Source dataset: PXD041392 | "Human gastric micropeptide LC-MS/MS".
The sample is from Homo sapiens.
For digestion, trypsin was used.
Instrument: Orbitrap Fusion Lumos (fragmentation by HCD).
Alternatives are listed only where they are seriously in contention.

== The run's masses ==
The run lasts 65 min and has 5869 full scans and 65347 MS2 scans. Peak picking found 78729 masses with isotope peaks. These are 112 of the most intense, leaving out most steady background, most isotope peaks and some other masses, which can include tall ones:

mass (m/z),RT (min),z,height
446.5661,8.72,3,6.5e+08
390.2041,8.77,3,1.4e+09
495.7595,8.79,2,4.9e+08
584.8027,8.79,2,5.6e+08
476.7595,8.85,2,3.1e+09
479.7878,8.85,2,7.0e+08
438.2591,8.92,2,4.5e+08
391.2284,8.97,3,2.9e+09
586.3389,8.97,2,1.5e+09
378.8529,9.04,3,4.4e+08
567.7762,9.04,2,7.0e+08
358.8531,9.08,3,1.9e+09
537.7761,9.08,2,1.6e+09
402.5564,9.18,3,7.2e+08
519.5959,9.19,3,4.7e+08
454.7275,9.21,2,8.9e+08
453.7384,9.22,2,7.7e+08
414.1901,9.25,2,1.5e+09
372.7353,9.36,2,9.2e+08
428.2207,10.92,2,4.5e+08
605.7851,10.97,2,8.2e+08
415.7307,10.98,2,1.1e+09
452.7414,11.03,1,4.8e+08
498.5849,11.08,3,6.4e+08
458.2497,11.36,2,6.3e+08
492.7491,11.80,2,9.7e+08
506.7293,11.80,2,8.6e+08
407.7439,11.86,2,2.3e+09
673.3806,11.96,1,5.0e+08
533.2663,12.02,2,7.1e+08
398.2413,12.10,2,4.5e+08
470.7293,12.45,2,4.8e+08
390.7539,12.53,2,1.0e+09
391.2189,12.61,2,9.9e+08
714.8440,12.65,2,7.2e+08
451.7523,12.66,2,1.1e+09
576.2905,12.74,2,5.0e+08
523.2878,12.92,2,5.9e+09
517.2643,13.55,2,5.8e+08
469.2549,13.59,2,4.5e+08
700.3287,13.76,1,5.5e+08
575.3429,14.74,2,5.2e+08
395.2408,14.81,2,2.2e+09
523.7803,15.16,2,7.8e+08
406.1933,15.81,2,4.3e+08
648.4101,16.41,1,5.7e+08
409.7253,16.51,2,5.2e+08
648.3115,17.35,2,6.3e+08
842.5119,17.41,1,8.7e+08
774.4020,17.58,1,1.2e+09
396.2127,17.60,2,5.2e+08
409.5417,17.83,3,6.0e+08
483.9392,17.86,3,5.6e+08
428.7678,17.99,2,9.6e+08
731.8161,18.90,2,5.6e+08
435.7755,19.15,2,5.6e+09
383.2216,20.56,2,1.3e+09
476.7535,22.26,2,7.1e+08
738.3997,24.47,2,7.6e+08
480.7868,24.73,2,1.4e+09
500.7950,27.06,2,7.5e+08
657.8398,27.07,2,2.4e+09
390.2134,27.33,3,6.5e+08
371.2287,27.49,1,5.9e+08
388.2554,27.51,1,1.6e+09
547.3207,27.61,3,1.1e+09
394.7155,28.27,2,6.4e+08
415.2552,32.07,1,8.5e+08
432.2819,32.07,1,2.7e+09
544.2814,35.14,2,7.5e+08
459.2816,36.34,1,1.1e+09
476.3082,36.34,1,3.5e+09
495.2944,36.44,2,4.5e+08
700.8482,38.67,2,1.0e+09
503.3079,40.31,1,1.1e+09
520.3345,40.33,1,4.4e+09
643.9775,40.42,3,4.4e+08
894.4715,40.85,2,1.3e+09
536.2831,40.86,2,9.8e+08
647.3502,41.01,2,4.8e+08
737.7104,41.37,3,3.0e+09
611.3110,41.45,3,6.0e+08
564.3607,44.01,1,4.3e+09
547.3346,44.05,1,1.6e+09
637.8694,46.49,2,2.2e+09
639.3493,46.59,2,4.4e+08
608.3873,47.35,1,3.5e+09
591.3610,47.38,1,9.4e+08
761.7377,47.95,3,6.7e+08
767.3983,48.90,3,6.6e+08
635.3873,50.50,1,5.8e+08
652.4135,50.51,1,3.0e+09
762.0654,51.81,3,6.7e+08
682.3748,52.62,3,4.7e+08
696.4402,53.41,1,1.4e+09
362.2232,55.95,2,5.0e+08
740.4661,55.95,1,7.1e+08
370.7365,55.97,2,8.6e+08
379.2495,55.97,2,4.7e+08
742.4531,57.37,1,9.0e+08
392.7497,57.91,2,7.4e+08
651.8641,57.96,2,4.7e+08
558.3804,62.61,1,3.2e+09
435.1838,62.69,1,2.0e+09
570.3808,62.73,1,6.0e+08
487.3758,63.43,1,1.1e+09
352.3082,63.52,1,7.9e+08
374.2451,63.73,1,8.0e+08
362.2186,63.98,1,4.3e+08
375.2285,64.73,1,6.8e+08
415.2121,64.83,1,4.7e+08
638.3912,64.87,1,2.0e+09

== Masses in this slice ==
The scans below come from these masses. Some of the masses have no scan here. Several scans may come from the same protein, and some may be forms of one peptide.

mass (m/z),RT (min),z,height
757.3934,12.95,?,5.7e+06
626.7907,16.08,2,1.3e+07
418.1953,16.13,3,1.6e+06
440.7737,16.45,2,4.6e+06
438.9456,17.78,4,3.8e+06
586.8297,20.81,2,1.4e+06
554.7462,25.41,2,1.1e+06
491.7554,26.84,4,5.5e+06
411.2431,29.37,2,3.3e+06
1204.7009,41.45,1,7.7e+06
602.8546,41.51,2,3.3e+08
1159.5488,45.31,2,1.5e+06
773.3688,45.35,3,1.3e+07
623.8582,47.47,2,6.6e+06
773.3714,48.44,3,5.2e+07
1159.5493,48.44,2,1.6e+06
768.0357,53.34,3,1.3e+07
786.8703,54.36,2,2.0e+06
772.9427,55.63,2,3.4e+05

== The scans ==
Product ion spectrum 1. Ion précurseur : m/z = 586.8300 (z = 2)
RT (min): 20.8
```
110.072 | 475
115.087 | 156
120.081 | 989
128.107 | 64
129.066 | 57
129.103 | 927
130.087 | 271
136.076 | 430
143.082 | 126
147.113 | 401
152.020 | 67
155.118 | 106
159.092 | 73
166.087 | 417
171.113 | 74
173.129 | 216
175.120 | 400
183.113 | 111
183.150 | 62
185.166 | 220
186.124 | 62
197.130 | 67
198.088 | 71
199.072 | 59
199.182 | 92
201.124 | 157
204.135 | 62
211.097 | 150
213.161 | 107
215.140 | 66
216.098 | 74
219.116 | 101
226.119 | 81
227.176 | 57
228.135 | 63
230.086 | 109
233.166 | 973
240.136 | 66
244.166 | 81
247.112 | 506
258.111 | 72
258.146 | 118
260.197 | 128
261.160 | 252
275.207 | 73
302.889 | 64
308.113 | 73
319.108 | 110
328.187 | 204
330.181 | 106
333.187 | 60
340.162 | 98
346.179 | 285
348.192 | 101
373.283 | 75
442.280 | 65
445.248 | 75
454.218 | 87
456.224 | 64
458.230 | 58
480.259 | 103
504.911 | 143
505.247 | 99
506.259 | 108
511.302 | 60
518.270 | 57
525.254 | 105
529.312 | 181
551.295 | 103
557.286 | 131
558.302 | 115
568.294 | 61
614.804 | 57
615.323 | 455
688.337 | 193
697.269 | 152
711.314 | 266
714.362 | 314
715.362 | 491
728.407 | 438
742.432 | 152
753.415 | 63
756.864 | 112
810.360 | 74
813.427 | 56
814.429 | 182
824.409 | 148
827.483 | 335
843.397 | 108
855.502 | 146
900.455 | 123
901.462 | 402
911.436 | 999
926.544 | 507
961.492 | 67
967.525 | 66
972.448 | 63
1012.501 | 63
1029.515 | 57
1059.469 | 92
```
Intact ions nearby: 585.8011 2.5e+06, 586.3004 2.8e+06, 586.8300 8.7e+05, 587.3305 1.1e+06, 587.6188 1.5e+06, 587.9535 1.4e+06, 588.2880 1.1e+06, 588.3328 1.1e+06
Leading candidate: VM(ox)VVLGPQTGR (99%)
Peak assignments: y1 = 175.12, y3 = 333.19, y5 = 558.30, y6 = 615.32, y7 = 728.41, y8 = 827.48, y9 = 926.54, b2 = 247.11, b3 = 346.18, b4 = 445.25, b2-CH4SO = 183.11, a2 = 219.12

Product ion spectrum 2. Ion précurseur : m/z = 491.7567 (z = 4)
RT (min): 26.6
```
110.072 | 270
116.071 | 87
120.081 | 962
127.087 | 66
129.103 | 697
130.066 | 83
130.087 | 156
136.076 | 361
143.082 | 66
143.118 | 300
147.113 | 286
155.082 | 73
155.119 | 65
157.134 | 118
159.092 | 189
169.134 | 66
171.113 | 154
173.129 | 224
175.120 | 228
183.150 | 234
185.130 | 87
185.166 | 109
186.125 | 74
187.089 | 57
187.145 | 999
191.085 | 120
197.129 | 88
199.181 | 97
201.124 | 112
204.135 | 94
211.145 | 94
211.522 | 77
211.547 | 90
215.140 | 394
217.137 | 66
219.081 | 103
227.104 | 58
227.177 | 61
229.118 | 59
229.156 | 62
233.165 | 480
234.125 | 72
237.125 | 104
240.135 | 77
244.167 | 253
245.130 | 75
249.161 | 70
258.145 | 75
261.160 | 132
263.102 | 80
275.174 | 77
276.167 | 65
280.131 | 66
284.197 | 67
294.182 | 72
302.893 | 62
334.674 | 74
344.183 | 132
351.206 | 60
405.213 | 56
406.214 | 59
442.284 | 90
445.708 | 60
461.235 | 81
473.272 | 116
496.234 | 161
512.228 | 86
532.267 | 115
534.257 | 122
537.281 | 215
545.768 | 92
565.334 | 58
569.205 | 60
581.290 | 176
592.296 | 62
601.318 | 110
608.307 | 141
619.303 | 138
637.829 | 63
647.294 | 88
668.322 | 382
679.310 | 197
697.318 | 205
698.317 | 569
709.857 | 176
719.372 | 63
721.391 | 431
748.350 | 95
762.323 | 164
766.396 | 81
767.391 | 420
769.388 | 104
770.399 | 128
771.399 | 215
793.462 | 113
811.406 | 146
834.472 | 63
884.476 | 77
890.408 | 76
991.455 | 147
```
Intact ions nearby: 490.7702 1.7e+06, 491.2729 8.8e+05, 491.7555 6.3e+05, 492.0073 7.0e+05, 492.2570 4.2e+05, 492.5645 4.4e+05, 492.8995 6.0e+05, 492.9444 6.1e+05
Leading candidate: TLM(ox)ALGSLAVTKN(deam)DGHYR (99%)
Peak assignments: y1 = 175.12, y4 = 532.27, y5 = 647.29, y6 = 762.32, y7 = 890.41, y7^2 = 445.71, y8 = 991.46, y8^2 = 496.23, y9^2 = 545.77, y10^2 = 581.29, y11^2 = 637.83, y13^2 = 709.86, y14^2 = 766.40, b2 = 215.14, b2-H2O = 197.13, a2 = 187.15, int LGS-H2O = 240.14, int LGS = 258.15, int LAV = 284.20, H immonium = 110.07, Y immonium = 136.08

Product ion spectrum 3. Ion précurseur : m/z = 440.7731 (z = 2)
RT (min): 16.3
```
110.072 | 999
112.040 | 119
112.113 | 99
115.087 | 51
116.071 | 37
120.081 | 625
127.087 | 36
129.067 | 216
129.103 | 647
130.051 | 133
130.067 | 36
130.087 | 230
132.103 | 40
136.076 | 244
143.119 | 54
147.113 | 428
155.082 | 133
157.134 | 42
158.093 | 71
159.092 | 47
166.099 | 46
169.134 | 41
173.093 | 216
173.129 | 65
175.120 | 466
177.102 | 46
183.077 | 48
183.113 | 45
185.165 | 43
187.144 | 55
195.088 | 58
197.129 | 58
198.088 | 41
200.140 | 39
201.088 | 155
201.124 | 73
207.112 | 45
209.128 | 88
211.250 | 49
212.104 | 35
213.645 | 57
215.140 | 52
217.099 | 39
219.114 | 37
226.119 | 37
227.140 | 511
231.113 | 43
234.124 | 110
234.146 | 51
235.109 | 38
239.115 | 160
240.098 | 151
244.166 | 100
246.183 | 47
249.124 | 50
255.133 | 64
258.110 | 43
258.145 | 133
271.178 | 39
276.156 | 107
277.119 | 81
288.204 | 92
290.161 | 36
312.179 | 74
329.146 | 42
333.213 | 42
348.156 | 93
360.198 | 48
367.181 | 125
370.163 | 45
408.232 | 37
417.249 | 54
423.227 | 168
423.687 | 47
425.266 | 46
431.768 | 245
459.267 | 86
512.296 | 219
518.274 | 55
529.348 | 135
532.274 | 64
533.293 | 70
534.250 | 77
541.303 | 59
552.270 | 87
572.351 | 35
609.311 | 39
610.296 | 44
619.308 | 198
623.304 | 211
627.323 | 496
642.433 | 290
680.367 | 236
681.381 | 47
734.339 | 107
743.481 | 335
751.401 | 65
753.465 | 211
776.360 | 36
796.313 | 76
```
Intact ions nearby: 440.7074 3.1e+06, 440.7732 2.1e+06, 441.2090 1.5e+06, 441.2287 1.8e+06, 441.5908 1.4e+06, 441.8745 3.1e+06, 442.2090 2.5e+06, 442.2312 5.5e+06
Leading candidate: HTLGLALR (98%)
Peak assignments: y1 = 175.12, y2 = 288.20, y5 = 529.35, y6 = 642.43, y7 = 743.48, b2 = 239.12, y1-NH3 = 158.09, y2-NH3 = 271.18, parent-H2O^2 = 431.77, H immonium = 110.07

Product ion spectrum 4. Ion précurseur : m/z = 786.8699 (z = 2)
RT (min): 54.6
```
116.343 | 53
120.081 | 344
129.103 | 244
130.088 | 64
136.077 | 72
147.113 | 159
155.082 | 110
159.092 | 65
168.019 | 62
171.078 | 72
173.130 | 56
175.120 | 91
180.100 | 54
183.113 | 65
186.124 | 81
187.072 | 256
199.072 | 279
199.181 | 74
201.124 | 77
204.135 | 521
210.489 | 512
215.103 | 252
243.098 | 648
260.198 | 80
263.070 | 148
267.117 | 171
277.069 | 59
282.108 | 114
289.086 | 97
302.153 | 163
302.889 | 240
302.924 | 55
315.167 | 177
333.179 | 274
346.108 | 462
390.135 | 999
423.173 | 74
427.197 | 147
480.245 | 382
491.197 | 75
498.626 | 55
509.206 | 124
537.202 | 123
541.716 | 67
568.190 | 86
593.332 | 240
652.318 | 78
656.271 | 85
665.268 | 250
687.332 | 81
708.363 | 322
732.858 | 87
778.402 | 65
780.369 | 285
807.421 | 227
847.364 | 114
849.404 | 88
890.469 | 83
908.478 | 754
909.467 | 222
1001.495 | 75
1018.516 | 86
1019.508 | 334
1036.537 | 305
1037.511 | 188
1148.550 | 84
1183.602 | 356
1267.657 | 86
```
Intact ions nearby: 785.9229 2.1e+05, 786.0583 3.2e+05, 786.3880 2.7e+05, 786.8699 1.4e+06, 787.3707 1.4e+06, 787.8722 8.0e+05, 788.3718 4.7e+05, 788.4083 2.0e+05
Leading candidate: (+26)-TDM(ox)FQTVDLFEGK (90%)
Peak assignments: y1 = 147.11, y2 = 204.14, y3 = 333.18, y4 = 480.25, y5 = 593.33, y6 = 708.36, y7 = 807.42, y8 = 908.48, y9 = 1036.54, y10 = 1183.60, b2 = 243.10, b3 = 390.14, b4 = 537.20, b5 = 665.27, y1-H2O = 129.10, y1-NH3 = 130.09, y2-H2O = 186.12, y3-H2O = 315.17, y8-H2O = 890.47, y9-H2O = 1018.52, y9-NH3 = 1019.51, b7-H2O = 847.36, a2 = 215.10, a4 = 509.21, int TV-CO = 173.13, int TV-H2O = 183.11, int EG = 187.07, int TV = 201.12, int DM(ox) = 263.07, int M(ox)FQ = 423.17, F immonium = 120.08

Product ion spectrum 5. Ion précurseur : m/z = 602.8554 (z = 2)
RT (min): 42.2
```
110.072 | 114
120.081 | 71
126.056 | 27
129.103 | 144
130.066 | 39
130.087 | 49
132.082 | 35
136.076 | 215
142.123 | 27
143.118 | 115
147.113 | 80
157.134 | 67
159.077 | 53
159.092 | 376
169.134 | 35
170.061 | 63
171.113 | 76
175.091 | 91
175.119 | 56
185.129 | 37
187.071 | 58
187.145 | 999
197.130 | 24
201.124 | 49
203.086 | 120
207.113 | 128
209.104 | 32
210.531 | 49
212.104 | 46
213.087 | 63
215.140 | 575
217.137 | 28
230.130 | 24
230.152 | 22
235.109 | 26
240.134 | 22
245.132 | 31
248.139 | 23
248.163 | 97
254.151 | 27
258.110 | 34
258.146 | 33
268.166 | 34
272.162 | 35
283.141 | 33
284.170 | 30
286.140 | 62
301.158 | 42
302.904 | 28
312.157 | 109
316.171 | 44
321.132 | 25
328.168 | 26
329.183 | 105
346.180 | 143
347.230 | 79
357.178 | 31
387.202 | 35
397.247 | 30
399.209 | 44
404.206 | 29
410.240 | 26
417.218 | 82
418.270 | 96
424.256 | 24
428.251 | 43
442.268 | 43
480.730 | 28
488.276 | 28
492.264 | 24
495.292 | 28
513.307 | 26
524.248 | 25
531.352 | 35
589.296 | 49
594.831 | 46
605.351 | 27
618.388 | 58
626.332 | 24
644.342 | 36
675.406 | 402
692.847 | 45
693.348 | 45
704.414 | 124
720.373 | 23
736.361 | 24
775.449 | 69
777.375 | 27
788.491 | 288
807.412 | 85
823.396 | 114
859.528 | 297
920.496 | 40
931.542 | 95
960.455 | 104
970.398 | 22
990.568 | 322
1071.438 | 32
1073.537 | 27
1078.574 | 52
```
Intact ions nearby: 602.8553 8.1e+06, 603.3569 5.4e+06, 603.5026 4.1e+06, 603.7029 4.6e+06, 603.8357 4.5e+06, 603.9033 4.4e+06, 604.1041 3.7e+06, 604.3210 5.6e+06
Leading candidate: TLMALGSLAVTK (99%)
Peak assignments: y1 = 147.11, y2 = 248.16, y3 = 347.23, y4 = 418.27, y5 = 531.35, y6 = 618.39, y7 = 675.41, y8 = 788.49, y9 = 859.53, y10 = 990.57, b2 = 215.14, b3 = 346.18, b4 = 417.22, y1-H2O = 129.10, y1-NH3 = 130.09, y2-H2O = 230.15, b2-H2O = 197.13, b3-H2O = 328.17, b4-H2O = 399.21, a2 = 187.15, int LG-CO = 143.12, int AL-CO = 157.13, int LG = 171.11, int MA-CO = 175.09, int AL = 185.13, int SL = 201.12, int MA = 203.09, int LM-CO = 217.14, int LGS-H2O = 240.13, int LM = 245.13, int SLA-H2O = 254.15, int LGS = 258.15, int SLA = 272.16, int LMA = 316.17, int ALGS = 329.18

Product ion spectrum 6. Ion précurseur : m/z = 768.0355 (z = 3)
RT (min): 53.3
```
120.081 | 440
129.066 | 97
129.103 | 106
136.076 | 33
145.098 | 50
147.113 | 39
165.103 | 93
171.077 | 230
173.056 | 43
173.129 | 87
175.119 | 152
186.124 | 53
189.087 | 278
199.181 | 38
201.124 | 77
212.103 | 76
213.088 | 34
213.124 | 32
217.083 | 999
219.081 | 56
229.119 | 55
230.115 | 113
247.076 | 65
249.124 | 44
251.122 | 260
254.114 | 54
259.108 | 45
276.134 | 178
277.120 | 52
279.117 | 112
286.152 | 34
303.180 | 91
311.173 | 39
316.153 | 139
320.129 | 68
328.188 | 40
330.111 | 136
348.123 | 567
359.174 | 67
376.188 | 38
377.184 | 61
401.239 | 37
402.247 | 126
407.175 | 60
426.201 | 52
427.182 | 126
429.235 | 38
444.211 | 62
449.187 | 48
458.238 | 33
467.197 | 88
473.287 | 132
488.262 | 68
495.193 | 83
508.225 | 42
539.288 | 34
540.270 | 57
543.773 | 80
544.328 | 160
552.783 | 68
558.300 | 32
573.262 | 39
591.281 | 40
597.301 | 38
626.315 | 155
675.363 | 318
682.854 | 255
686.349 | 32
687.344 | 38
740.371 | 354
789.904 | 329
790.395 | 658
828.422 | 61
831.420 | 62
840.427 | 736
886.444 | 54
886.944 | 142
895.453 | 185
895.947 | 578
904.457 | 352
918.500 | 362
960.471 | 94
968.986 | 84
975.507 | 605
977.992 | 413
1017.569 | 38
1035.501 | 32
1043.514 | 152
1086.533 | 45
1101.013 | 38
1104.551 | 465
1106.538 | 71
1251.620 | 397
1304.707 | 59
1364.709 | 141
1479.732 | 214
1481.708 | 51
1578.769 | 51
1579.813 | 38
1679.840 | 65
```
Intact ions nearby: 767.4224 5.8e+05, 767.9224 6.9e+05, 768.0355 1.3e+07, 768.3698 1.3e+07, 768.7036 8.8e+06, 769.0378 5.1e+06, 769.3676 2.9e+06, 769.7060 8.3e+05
Leading candidate: TDMFQTVDLFEGKDMAAVQR (99%)
Peak assignments: y1 = 175.12, y2 = 303.18, y3 = 402.25, y4 = 473.29, y5 = 544.33, y6 = 675.36, y7 = 790.40, y9 = 975.51, y9^2 = 488.26, y10 = 1104.55, y10^2 = 552.78, y11 = 1251.62, y11^2 = 626.32, y12 = 1364.71, y12^2 = 682.85, y13 = 1479.73, y13^2 = 740.37, y14^2 = 789.90, y15 = 1679.84, y15^2 = 840.43, y16^2 = 904.46, y17^2 = 977.99, y18^2 = 1043.51, b2 = 217.08, b3 = 348.12, b4 = 495.19, y2-NH3 = 286.15, y10-H2O = 1086.53, y10-H2O^2 = 543.77, y15-H2O^2 = 831.42, y16-H2O^2 = 895.45, y16-NH3^2 = 895.95, y17-H2O^2 = 968.99, b3-H2O = 330.11, a2 = 189.09, a3 = 320.13, a4 = 467.20, int TV-CO = 173.13, int GK = 186.12, int TV = 201.12, int QT-H2O = 212.10, int DM-CO = 219.08, int DL = 229.12, int QT = 230.12, int DM = 247.08, int FE-CO = 249.12, int MF-CO = 251.12, int FE-H2O = 259.11, int FQ = 276.13, int FE = 277.12, int MF = 279.12, int TVD = 316.15, int VDL = 328.19, int FQT-H2O = 359.17, int DLF = 376.19, int FQT = 377.18, int MFQ = 407.18, int TVDL = 429.24, int QTVD = 444.21, int MFQT = 508.23, F immonium = 120.08

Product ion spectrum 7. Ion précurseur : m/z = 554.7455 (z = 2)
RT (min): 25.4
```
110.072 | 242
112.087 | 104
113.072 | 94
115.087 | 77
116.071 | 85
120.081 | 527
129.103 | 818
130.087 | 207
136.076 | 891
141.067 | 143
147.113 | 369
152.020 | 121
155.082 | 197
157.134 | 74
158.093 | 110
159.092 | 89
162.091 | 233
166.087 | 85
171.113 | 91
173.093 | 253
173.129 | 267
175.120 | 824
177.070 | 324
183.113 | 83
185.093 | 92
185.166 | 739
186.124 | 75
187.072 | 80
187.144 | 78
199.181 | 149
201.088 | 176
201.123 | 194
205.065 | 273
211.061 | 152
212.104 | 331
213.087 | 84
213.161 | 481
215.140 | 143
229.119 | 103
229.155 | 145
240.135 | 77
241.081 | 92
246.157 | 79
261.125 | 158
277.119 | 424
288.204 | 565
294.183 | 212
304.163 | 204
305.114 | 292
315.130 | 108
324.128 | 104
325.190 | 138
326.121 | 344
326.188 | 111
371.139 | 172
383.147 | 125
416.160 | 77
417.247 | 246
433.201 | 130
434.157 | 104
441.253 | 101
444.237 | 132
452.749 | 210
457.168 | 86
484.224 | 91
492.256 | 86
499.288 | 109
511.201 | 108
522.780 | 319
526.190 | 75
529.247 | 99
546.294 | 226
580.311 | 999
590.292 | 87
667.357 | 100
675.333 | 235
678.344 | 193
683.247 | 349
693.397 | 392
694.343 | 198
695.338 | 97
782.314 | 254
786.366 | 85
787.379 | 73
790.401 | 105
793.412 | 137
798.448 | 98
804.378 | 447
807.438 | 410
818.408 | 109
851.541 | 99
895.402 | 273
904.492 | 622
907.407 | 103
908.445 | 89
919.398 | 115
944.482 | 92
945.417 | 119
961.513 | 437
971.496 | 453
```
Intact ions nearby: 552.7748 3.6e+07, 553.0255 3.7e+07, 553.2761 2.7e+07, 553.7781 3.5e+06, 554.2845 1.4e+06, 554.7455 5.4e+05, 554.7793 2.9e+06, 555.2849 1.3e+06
Leading candidate: (+26)-YDEELEER (80%)
Peak assignments: y1 = 175.12, y2 = 304.16, y3 = 433.20, y4 = 546.29, y5 = 675.33, y6 = 804.38, y7 = 919.40, b2 = 305.11, b3 = 434.16, y1-NH3 = 158.09, y6-H2O = 786.37, a1 = 162.09, a2 = 277.12, R-NH3 immonium = 112.09, Y immonium = 136.08

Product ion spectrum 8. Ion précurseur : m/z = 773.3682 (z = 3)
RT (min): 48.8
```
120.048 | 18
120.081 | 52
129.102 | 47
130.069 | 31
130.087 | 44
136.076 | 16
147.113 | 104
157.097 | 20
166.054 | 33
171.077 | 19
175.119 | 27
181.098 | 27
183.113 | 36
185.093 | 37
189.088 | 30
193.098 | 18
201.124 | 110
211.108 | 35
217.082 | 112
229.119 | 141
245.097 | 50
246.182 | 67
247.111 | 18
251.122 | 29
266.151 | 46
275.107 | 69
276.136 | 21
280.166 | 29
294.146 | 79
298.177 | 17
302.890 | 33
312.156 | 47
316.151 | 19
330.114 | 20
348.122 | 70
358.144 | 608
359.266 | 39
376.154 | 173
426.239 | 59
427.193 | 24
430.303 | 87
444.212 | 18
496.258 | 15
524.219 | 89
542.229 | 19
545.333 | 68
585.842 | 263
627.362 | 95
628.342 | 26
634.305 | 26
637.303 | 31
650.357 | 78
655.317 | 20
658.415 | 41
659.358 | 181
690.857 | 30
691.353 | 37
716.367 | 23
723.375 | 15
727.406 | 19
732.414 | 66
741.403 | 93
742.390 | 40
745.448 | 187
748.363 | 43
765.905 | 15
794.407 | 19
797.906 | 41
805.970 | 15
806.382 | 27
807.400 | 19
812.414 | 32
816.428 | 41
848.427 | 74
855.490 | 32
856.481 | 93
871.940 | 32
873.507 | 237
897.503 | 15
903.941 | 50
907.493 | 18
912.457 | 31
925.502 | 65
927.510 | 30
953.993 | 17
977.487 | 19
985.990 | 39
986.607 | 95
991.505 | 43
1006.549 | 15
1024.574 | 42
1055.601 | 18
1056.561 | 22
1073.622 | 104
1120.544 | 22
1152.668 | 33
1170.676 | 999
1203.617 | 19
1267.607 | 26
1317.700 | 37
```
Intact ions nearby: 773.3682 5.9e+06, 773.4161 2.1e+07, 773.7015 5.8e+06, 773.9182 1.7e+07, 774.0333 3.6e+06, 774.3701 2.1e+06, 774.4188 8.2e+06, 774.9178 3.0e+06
Compared with scan 6, the neutral mass is about 16.00 Da heavier. Recurring here: that scan's b2, b3 and y1. Shifted by that mass, divided by the ion's charge: scan 6's y6 to 691.35, y7 to 806.38, y9 to 991.51, y9^2 to 496.26, y10 to 1120.54.
Leading candidate: TDMFQTVDLFEGKDM(ox)AAVQR (90%)
Peak assignments: y1 = 175.12, y6 = 691.35, y7 = 806.38, y9 = 991.51, y9^2 = 496.26, y10 = 1120.54, y11 = 1267.61, y11^2 = 634.31, y12^2 = 690.86, y13^2 = 748.36, y14^2 = 797.91, y15^2 = 848.43, y16^2 = 912.46, y17^2 = 985.99, b2 = 217.08, b3 = 348.12, y6-CH4SO = 627.36, y7-CH4SO = 742.39, y11-CH4SO = 1203.62, y13-CH4SO^2 = 716.37, y14-CH4SO^2 = 765.91, y15-CH4SO^2 = 816.43, y16-NH3^2 = 903.94, y17-CH4SO^2 = 953.99, y17-NH3^2 = 977.49, b3-H2O = 330.11, a2 = 189.09, F immonium = 120.08
Another precursor seems to contribute: EVM(ox)PSIQSLDALVK (2+, m/z 773.42): y1 = 147.11, b2 = 229.12, y2 = 246.18, y3 = 359.27, b3 = 376.15, y4 = 430.30, y5 = 545.33, y6 = 658.42, y7 = 745.45, y8 = 873.51, y10 = 1073.62, y11 = 1170.68

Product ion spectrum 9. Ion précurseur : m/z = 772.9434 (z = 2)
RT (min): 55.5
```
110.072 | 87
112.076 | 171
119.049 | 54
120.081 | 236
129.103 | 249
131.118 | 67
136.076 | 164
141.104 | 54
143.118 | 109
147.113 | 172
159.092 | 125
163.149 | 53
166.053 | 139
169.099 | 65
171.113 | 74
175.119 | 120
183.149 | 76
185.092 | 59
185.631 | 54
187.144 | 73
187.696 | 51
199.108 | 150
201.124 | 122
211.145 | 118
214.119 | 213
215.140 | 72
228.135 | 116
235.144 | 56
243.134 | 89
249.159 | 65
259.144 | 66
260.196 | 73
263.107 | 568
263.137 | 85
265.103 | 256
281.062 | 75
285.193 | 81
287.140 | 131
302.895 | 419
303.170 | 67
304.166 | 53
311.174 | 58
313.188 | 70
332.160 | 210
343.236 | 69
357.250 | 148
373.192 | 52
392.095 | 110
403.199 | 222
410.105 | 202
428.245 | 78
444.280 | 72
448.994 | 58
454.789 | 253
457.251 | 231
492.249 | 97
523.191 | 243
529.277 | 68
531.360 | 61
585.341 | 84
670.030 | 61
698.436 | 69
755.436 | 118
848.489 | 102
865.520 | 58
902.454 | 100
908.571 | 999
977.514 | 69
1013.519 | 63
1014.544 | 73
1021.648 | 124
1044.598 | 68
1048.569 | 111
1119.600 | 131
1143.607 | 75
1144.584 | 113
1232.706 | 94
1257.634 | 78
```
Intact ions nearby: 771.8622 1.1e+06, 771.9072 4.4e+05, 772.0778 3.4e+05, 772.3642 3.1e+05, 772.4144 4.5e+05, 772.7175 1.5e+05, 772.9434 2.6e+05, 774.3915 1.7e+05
Leading candidate: AAAVLAAESMVVTLAK (90%)
Peak assignments: y1 = 147.11, y5 = 531.36, y8 = 848.49, y10 = 1048.57, y11 = 1119.60, y12 = 1232.71, b3 = 214.12, b4 = 313.19, b11 = 1014.54, y1-H2O = 129.10, y2-NH3 = 201.12, a4 = 285.19

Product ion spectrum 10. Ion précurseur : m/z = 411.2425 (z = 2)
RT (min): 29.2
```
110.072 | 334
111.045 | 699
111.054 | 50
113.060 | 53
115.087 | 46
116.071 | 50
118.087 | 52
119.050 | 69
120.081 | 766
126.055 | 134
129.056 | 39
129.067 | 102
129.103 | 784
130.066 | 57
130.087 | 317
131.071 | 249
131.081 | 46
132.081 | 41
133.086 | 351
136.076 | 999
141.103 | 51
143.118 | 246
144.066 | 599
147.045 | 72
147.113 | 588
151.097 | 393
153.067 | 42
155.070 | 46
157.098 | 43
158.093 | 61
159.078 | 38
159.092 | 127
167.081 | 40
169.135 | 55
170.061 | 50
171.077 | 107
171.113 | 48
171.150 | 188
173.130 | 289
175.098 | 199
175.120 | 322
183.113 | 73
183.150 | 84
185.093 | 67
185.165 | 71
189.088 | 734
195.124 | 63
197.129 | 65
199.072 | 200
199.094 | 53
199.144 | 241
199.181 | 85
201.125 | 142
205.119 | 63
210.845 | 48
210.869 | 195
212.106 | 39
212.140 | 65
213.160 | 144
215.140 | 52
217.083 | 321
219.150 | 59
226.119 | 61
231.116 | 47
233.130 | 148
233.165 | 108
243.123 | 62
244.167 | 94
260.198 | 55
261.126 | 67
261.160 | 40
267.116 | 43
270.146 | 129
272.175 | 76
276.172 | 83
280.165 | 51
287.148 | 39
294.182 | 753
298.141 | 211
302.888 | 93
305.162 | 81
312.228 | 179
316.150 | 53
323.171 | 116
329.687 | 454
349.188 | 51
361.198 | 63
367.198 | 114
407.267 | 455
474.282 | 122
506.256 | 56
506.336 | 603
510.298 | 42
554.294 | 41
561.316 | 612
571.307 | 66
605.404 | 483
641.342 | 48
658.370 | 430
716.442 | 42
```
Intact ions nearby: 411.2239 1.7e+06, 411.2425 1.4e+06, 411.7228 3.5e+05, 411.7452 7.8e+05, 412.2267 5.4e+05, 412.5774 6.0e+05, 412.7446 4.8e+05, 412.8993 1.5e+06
Leading candidate: DTVVLFK (95%)
Peak assignments: y1 = 147.11, y2 = 294.18, y3 = 407.27, y4 = 506.34, y5 = 605.40, b2 = 217.08, b3 = 316.15, y1-H2O = 129.10, y1-NH3 = 130.09, y2-H2O = 276.17, b2-H2O = 199.07, b3-H2O = 298.14, b5-H2O = 510.30, a2 = 189.09, int VVL = 312.23, F immonium = 120.08

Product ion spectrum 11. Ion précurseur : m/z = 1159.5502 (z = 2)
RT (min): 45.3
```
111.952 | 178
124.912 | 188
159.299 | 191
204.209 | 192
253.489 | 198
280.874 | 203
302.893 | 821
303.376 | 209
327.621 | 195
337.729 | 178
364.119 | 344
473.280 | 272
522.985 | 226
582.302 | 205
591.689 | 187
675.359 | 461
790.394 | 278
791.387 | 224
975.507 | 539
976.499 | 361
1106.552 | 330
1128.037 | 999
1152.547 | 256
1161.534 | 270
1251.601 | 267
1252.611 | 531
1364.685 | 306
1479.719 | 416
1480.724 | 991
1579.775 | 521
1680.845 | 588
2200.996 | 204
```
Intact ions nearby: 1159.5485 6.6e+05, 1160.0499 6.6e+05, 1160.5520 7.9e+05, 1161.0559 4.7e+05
Against scan 6, this peptide measures about 16.00 Da heavier. The peaks in common include scan 6's y4, y6, y7, y9, y11, y12 and y13. Moved by the same mass: that scan's b3 to 364.12.
Leading candidate: TDM(ox)FQTVDLFEGKDMAAVQR (90%)
Peak assignments: y4 = 473.28, y6 = 675.36, y7 = 790.39, y9 = 975.51, y11 = 1251.60, y12 = 1364.69, y13 = 1479.72, b3 = 364.12

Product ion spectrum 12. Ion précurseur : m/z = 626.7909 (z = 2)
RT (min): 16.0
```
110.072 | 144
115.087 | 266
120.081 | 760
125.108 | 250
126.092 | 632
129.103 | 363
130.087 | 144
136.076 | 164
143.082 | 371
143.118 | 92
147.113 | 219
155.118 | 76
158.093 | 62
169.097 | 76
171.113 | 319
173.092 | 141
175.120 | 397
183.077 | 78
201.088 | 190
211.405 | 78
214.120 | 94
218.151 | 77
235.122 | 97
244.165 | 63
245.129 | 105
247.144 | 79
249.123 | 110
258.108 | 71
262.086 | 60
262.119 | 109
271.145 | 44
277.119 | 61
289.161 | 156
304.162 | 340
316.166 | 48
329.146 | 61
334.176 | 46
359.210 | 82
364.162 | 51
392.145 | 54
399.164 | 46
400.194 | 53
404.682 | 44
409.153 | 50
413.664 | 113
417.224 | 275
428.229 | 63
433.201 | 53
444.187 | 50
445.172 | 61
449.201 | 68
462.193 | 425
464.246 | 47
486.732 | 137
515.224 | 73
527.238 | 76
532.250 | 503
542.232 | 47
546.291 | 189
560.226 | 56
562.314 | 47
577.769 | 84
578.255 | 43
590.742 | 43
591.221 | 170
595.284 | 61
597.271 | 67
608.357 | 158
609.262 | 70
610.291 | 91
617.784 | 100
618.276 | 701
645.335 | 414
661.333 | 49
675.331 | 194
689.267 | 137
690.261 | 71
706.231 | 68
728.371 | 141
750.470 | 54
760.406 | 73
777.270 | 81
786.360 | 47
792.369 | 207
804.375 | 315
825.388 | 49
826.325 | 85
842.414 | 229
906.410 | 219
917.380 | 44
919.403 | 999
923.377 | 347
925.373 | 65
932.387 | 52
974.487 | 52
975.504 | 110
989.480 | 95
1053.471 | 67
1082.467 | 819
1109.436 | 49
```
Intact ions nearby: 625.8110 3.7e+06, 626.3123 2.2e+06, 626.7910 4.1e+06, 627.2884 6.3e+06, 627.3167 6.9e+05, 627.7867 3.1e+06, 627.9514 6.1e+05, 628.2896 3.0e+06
Leading candidate: (ac)-KYDEELEER (90%)
Peak assignments: y1 = 175.12, y2 = 304.16, y3 = 433.20, y4 = 546.29, y5 = 675.33, y6 = 804.38, y7 = 919.40, y8 = 1082.47, b1 = 171.11, b2 = 334.18, b3 = 449.20, y1-NH3 = 158.09, y6-H2O = 786.36, b2-H2O = 316.17, b5-NH3 = 690.26, b7-NH3 = 932.39, a1 = 143.12, parent-H2O^2 = 617.78, parent-NH3^2 = 618.28, Y immonium = 136.08

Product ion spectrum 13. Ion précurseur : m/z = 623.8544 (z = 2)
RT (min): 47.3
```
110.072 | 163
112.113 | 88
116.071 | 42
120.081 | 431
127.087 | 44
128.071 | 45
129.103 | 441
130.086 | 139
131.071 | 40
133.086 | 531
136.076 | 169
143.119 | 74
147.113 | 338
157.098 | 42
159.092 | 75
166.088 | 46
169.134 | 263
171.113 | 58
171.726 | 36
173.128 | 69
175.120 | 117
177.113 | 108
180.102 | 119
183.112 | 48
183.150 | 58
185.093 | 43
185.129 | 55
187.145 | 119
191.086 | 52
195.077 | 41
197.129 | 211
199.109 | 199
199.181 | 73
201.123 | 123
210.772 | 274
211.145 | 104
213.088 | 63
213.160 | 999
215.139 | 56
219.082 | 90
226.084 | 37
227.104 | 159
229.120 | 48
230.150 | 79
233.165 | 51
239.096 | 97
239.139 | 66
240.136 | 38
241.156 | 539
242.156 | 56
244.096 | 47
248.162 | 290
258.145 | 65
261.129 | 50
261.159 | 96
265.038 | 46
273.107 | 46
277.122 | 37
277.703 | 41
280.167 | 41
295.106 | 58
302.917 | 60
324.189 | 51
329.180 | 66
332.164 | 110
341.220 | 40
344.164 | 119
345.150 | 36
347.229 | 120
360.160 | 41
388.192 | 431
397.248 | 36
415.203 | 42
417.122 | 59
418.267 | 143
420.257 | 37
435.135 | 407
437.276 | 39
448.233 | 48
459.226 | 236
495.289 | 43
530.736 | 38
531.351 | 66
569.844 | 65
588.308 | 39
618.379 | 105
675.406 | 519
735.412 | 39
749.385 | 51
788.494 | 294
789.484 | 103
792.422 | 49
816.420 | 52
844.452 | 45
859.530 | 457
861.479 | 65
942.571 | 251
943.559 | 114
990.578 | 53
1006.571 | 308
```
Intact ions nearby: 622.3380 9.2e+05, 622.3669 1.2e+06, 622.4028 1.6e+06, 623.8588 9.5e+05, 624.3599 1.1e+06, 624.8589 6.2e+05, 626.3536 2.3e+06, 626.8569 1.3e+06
Relative to scan 5, the neutral mass is about 42.00 Da heavier. The peaks in common include that scan's y2, y3, y4, y5, y6, y7, y8 and y9. Shifted by that mass: that scan's b4 to 459.23.
Leading candidate: (+26)-TLM(ox)ALGSLAVTK (90%)
Peak assignments: y1 = 147.11, y2 = 248.16, y3 = 347.23, y4 = 418.27, y5 = 531.35, y6 = 618.38, y7 = 675.41, y8 = 788.49, y9 = 859.53, y10 = 1006.57, b1 = 128.07, b2 = 241.16, b3 = 388.19, b4 = 459.23, y1-H2O = 129.10, y1-NH3 = 130.09, y2-H2O = 230.15, y10-CH4SO = 942.57, a2 = 213.16, int LGS-H2O = 240.14, int LGS = 258.15, int ALGS = 329.18, int LM(ox)A = 332.16

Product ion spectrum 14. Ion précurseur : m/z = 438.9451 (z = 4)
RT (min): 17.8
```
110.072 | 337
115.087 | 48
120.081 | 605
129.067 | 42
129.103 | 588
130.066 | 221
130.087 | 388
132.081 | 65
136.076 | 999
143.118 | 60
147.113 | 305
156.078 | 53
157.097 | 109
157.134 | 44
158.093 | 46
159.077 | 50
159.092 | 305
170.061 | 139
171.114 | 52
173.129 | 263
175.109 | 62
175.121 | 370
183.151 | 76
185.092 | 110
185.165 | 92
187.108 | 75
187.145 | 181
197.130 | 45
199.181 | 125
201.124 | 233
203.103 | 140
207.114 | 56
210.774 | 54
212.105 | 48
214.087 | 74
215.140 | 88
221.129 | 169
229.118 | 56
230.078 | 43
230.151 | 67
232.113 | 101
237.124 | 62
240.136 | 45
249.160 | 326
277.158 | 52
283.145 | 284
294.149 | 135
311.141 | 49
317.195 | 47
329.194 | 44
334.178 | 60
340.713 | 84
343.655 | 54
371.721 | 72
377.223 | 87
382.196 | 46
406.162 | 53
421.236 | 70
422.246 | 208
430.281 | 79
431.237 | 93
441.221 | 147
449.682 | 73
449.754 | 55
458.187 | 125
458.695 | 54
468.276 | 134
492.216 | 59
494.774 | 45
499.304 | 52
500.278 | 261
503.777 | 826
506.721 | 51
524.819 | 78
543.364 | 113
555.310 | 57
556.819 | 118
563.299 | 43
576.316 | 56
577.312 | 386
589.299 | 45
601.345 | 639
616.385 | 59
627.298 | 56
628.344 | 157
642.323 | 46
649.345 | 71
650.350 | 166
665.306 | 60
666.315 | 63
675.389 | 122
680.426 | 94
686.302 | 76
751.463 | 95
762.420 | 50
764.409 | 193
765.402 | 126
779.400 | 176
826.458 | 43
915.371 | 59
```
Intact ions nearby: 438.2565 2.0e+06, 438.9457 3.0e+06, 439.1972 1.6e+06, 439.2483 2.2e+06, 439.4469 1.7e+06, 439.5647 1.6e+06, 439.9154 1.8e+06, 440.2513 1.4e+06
Leading candidate: NDGHYRGDPNWFM(ox)K (99%)
Peak assignments: y1 = 147.11, y2 = 294.15, y3 = 441.22, y4 = 627.30, y10^2 = 665.31, b2 = 230.08, b8 = 915.37, b8^2 = 458.19, b9^2 = 506.72, y1-H2O = 129.10, y1-NH3 = 130.09, y2-CH4SO = 230.15, y4-CH4SO = 563.30, b8-NH3^2 = 449.68, H immonium = 110.07, F immonium = 120.08, Y immonium = 136.08, W immonium = 159.09
Another precursor seems to contribute: TTITM(ox)AHLLAAR (3+, m/z 438.91): y1 = 175.12, b2 = 203.10, y3 = 317.20, y4 = 430.28, y5 = 543.36, y6 = 680.43, y7 = 751.46

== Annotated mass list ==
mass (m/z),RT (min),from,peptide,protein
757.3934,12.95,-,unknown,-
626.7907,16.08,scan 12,(ac)-KYDEELEER,TAGLN
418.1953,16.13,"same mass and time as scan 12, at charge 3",(ac)-KYDEELEER,TAGLN
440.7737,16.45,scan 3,HTLGLALR,PDIA2
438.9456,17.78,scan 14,NDGHYRGDPNWFM(ox)K,TAGLN
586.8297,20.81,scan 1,VM(ox)VVLGPQTGR,GPKOW
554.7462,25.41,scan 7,(+26)-YDEELEER (uncertain),"TAGLN, if the peptide is right"
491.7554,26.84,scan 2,TLM(ox)ALGSLAVTKN(deam)DGHYR,TAGLN
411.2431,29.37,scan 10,DTVVLFK,PDIA2
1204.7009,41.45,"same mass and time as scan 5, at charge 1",TLMALGSLAVTK,TAGLN
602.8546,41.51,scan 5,TLMALGSLAVTK,TAGLN
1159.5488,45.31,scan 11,TDM(ox)FQTVDLFEGKDMAAVQR,TAGLN
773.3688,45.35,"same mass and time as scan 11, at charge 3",TDM(ox)FQTVDLFEGKDMAAVQR,TAGLN
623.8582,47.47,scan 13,(+26)-TLM(ox)ALGSLAVTK,TAGLN
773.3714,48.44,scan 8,TDMFQTVDLFEGKDM(ox)AAVQR,TAGLN
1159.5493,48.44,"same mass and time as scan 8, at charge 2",TDMFQTVDLFEGKDM(ox)AAVQR,TAGLN
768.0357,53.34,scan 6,TDMFQTVDLFEGKDMAAVQR,TAGLN
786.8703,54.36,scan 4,(+26)-TDM(ox)FQTVDLFEGK,TAGLN
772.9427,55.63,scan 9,AAAVLAAESMVVTLAK,PDIA2

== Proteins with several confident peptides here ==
- Scans 2, 4, 5, 6, 8, 11, 12, 13 and 14: 6 peptides of Transgelin (TAGLN, Q01995). These scans cover residues 21-29 and 109-154 of its 201 residues. Scan 7 may belong here too.
- Scans 3, 9 and 10: 3 peptides of Protein disulfide-isomerase A2 (PDIA2, Q13087). These scans cover residues 50-57, 84-99 and 219-225 of its 525 residues.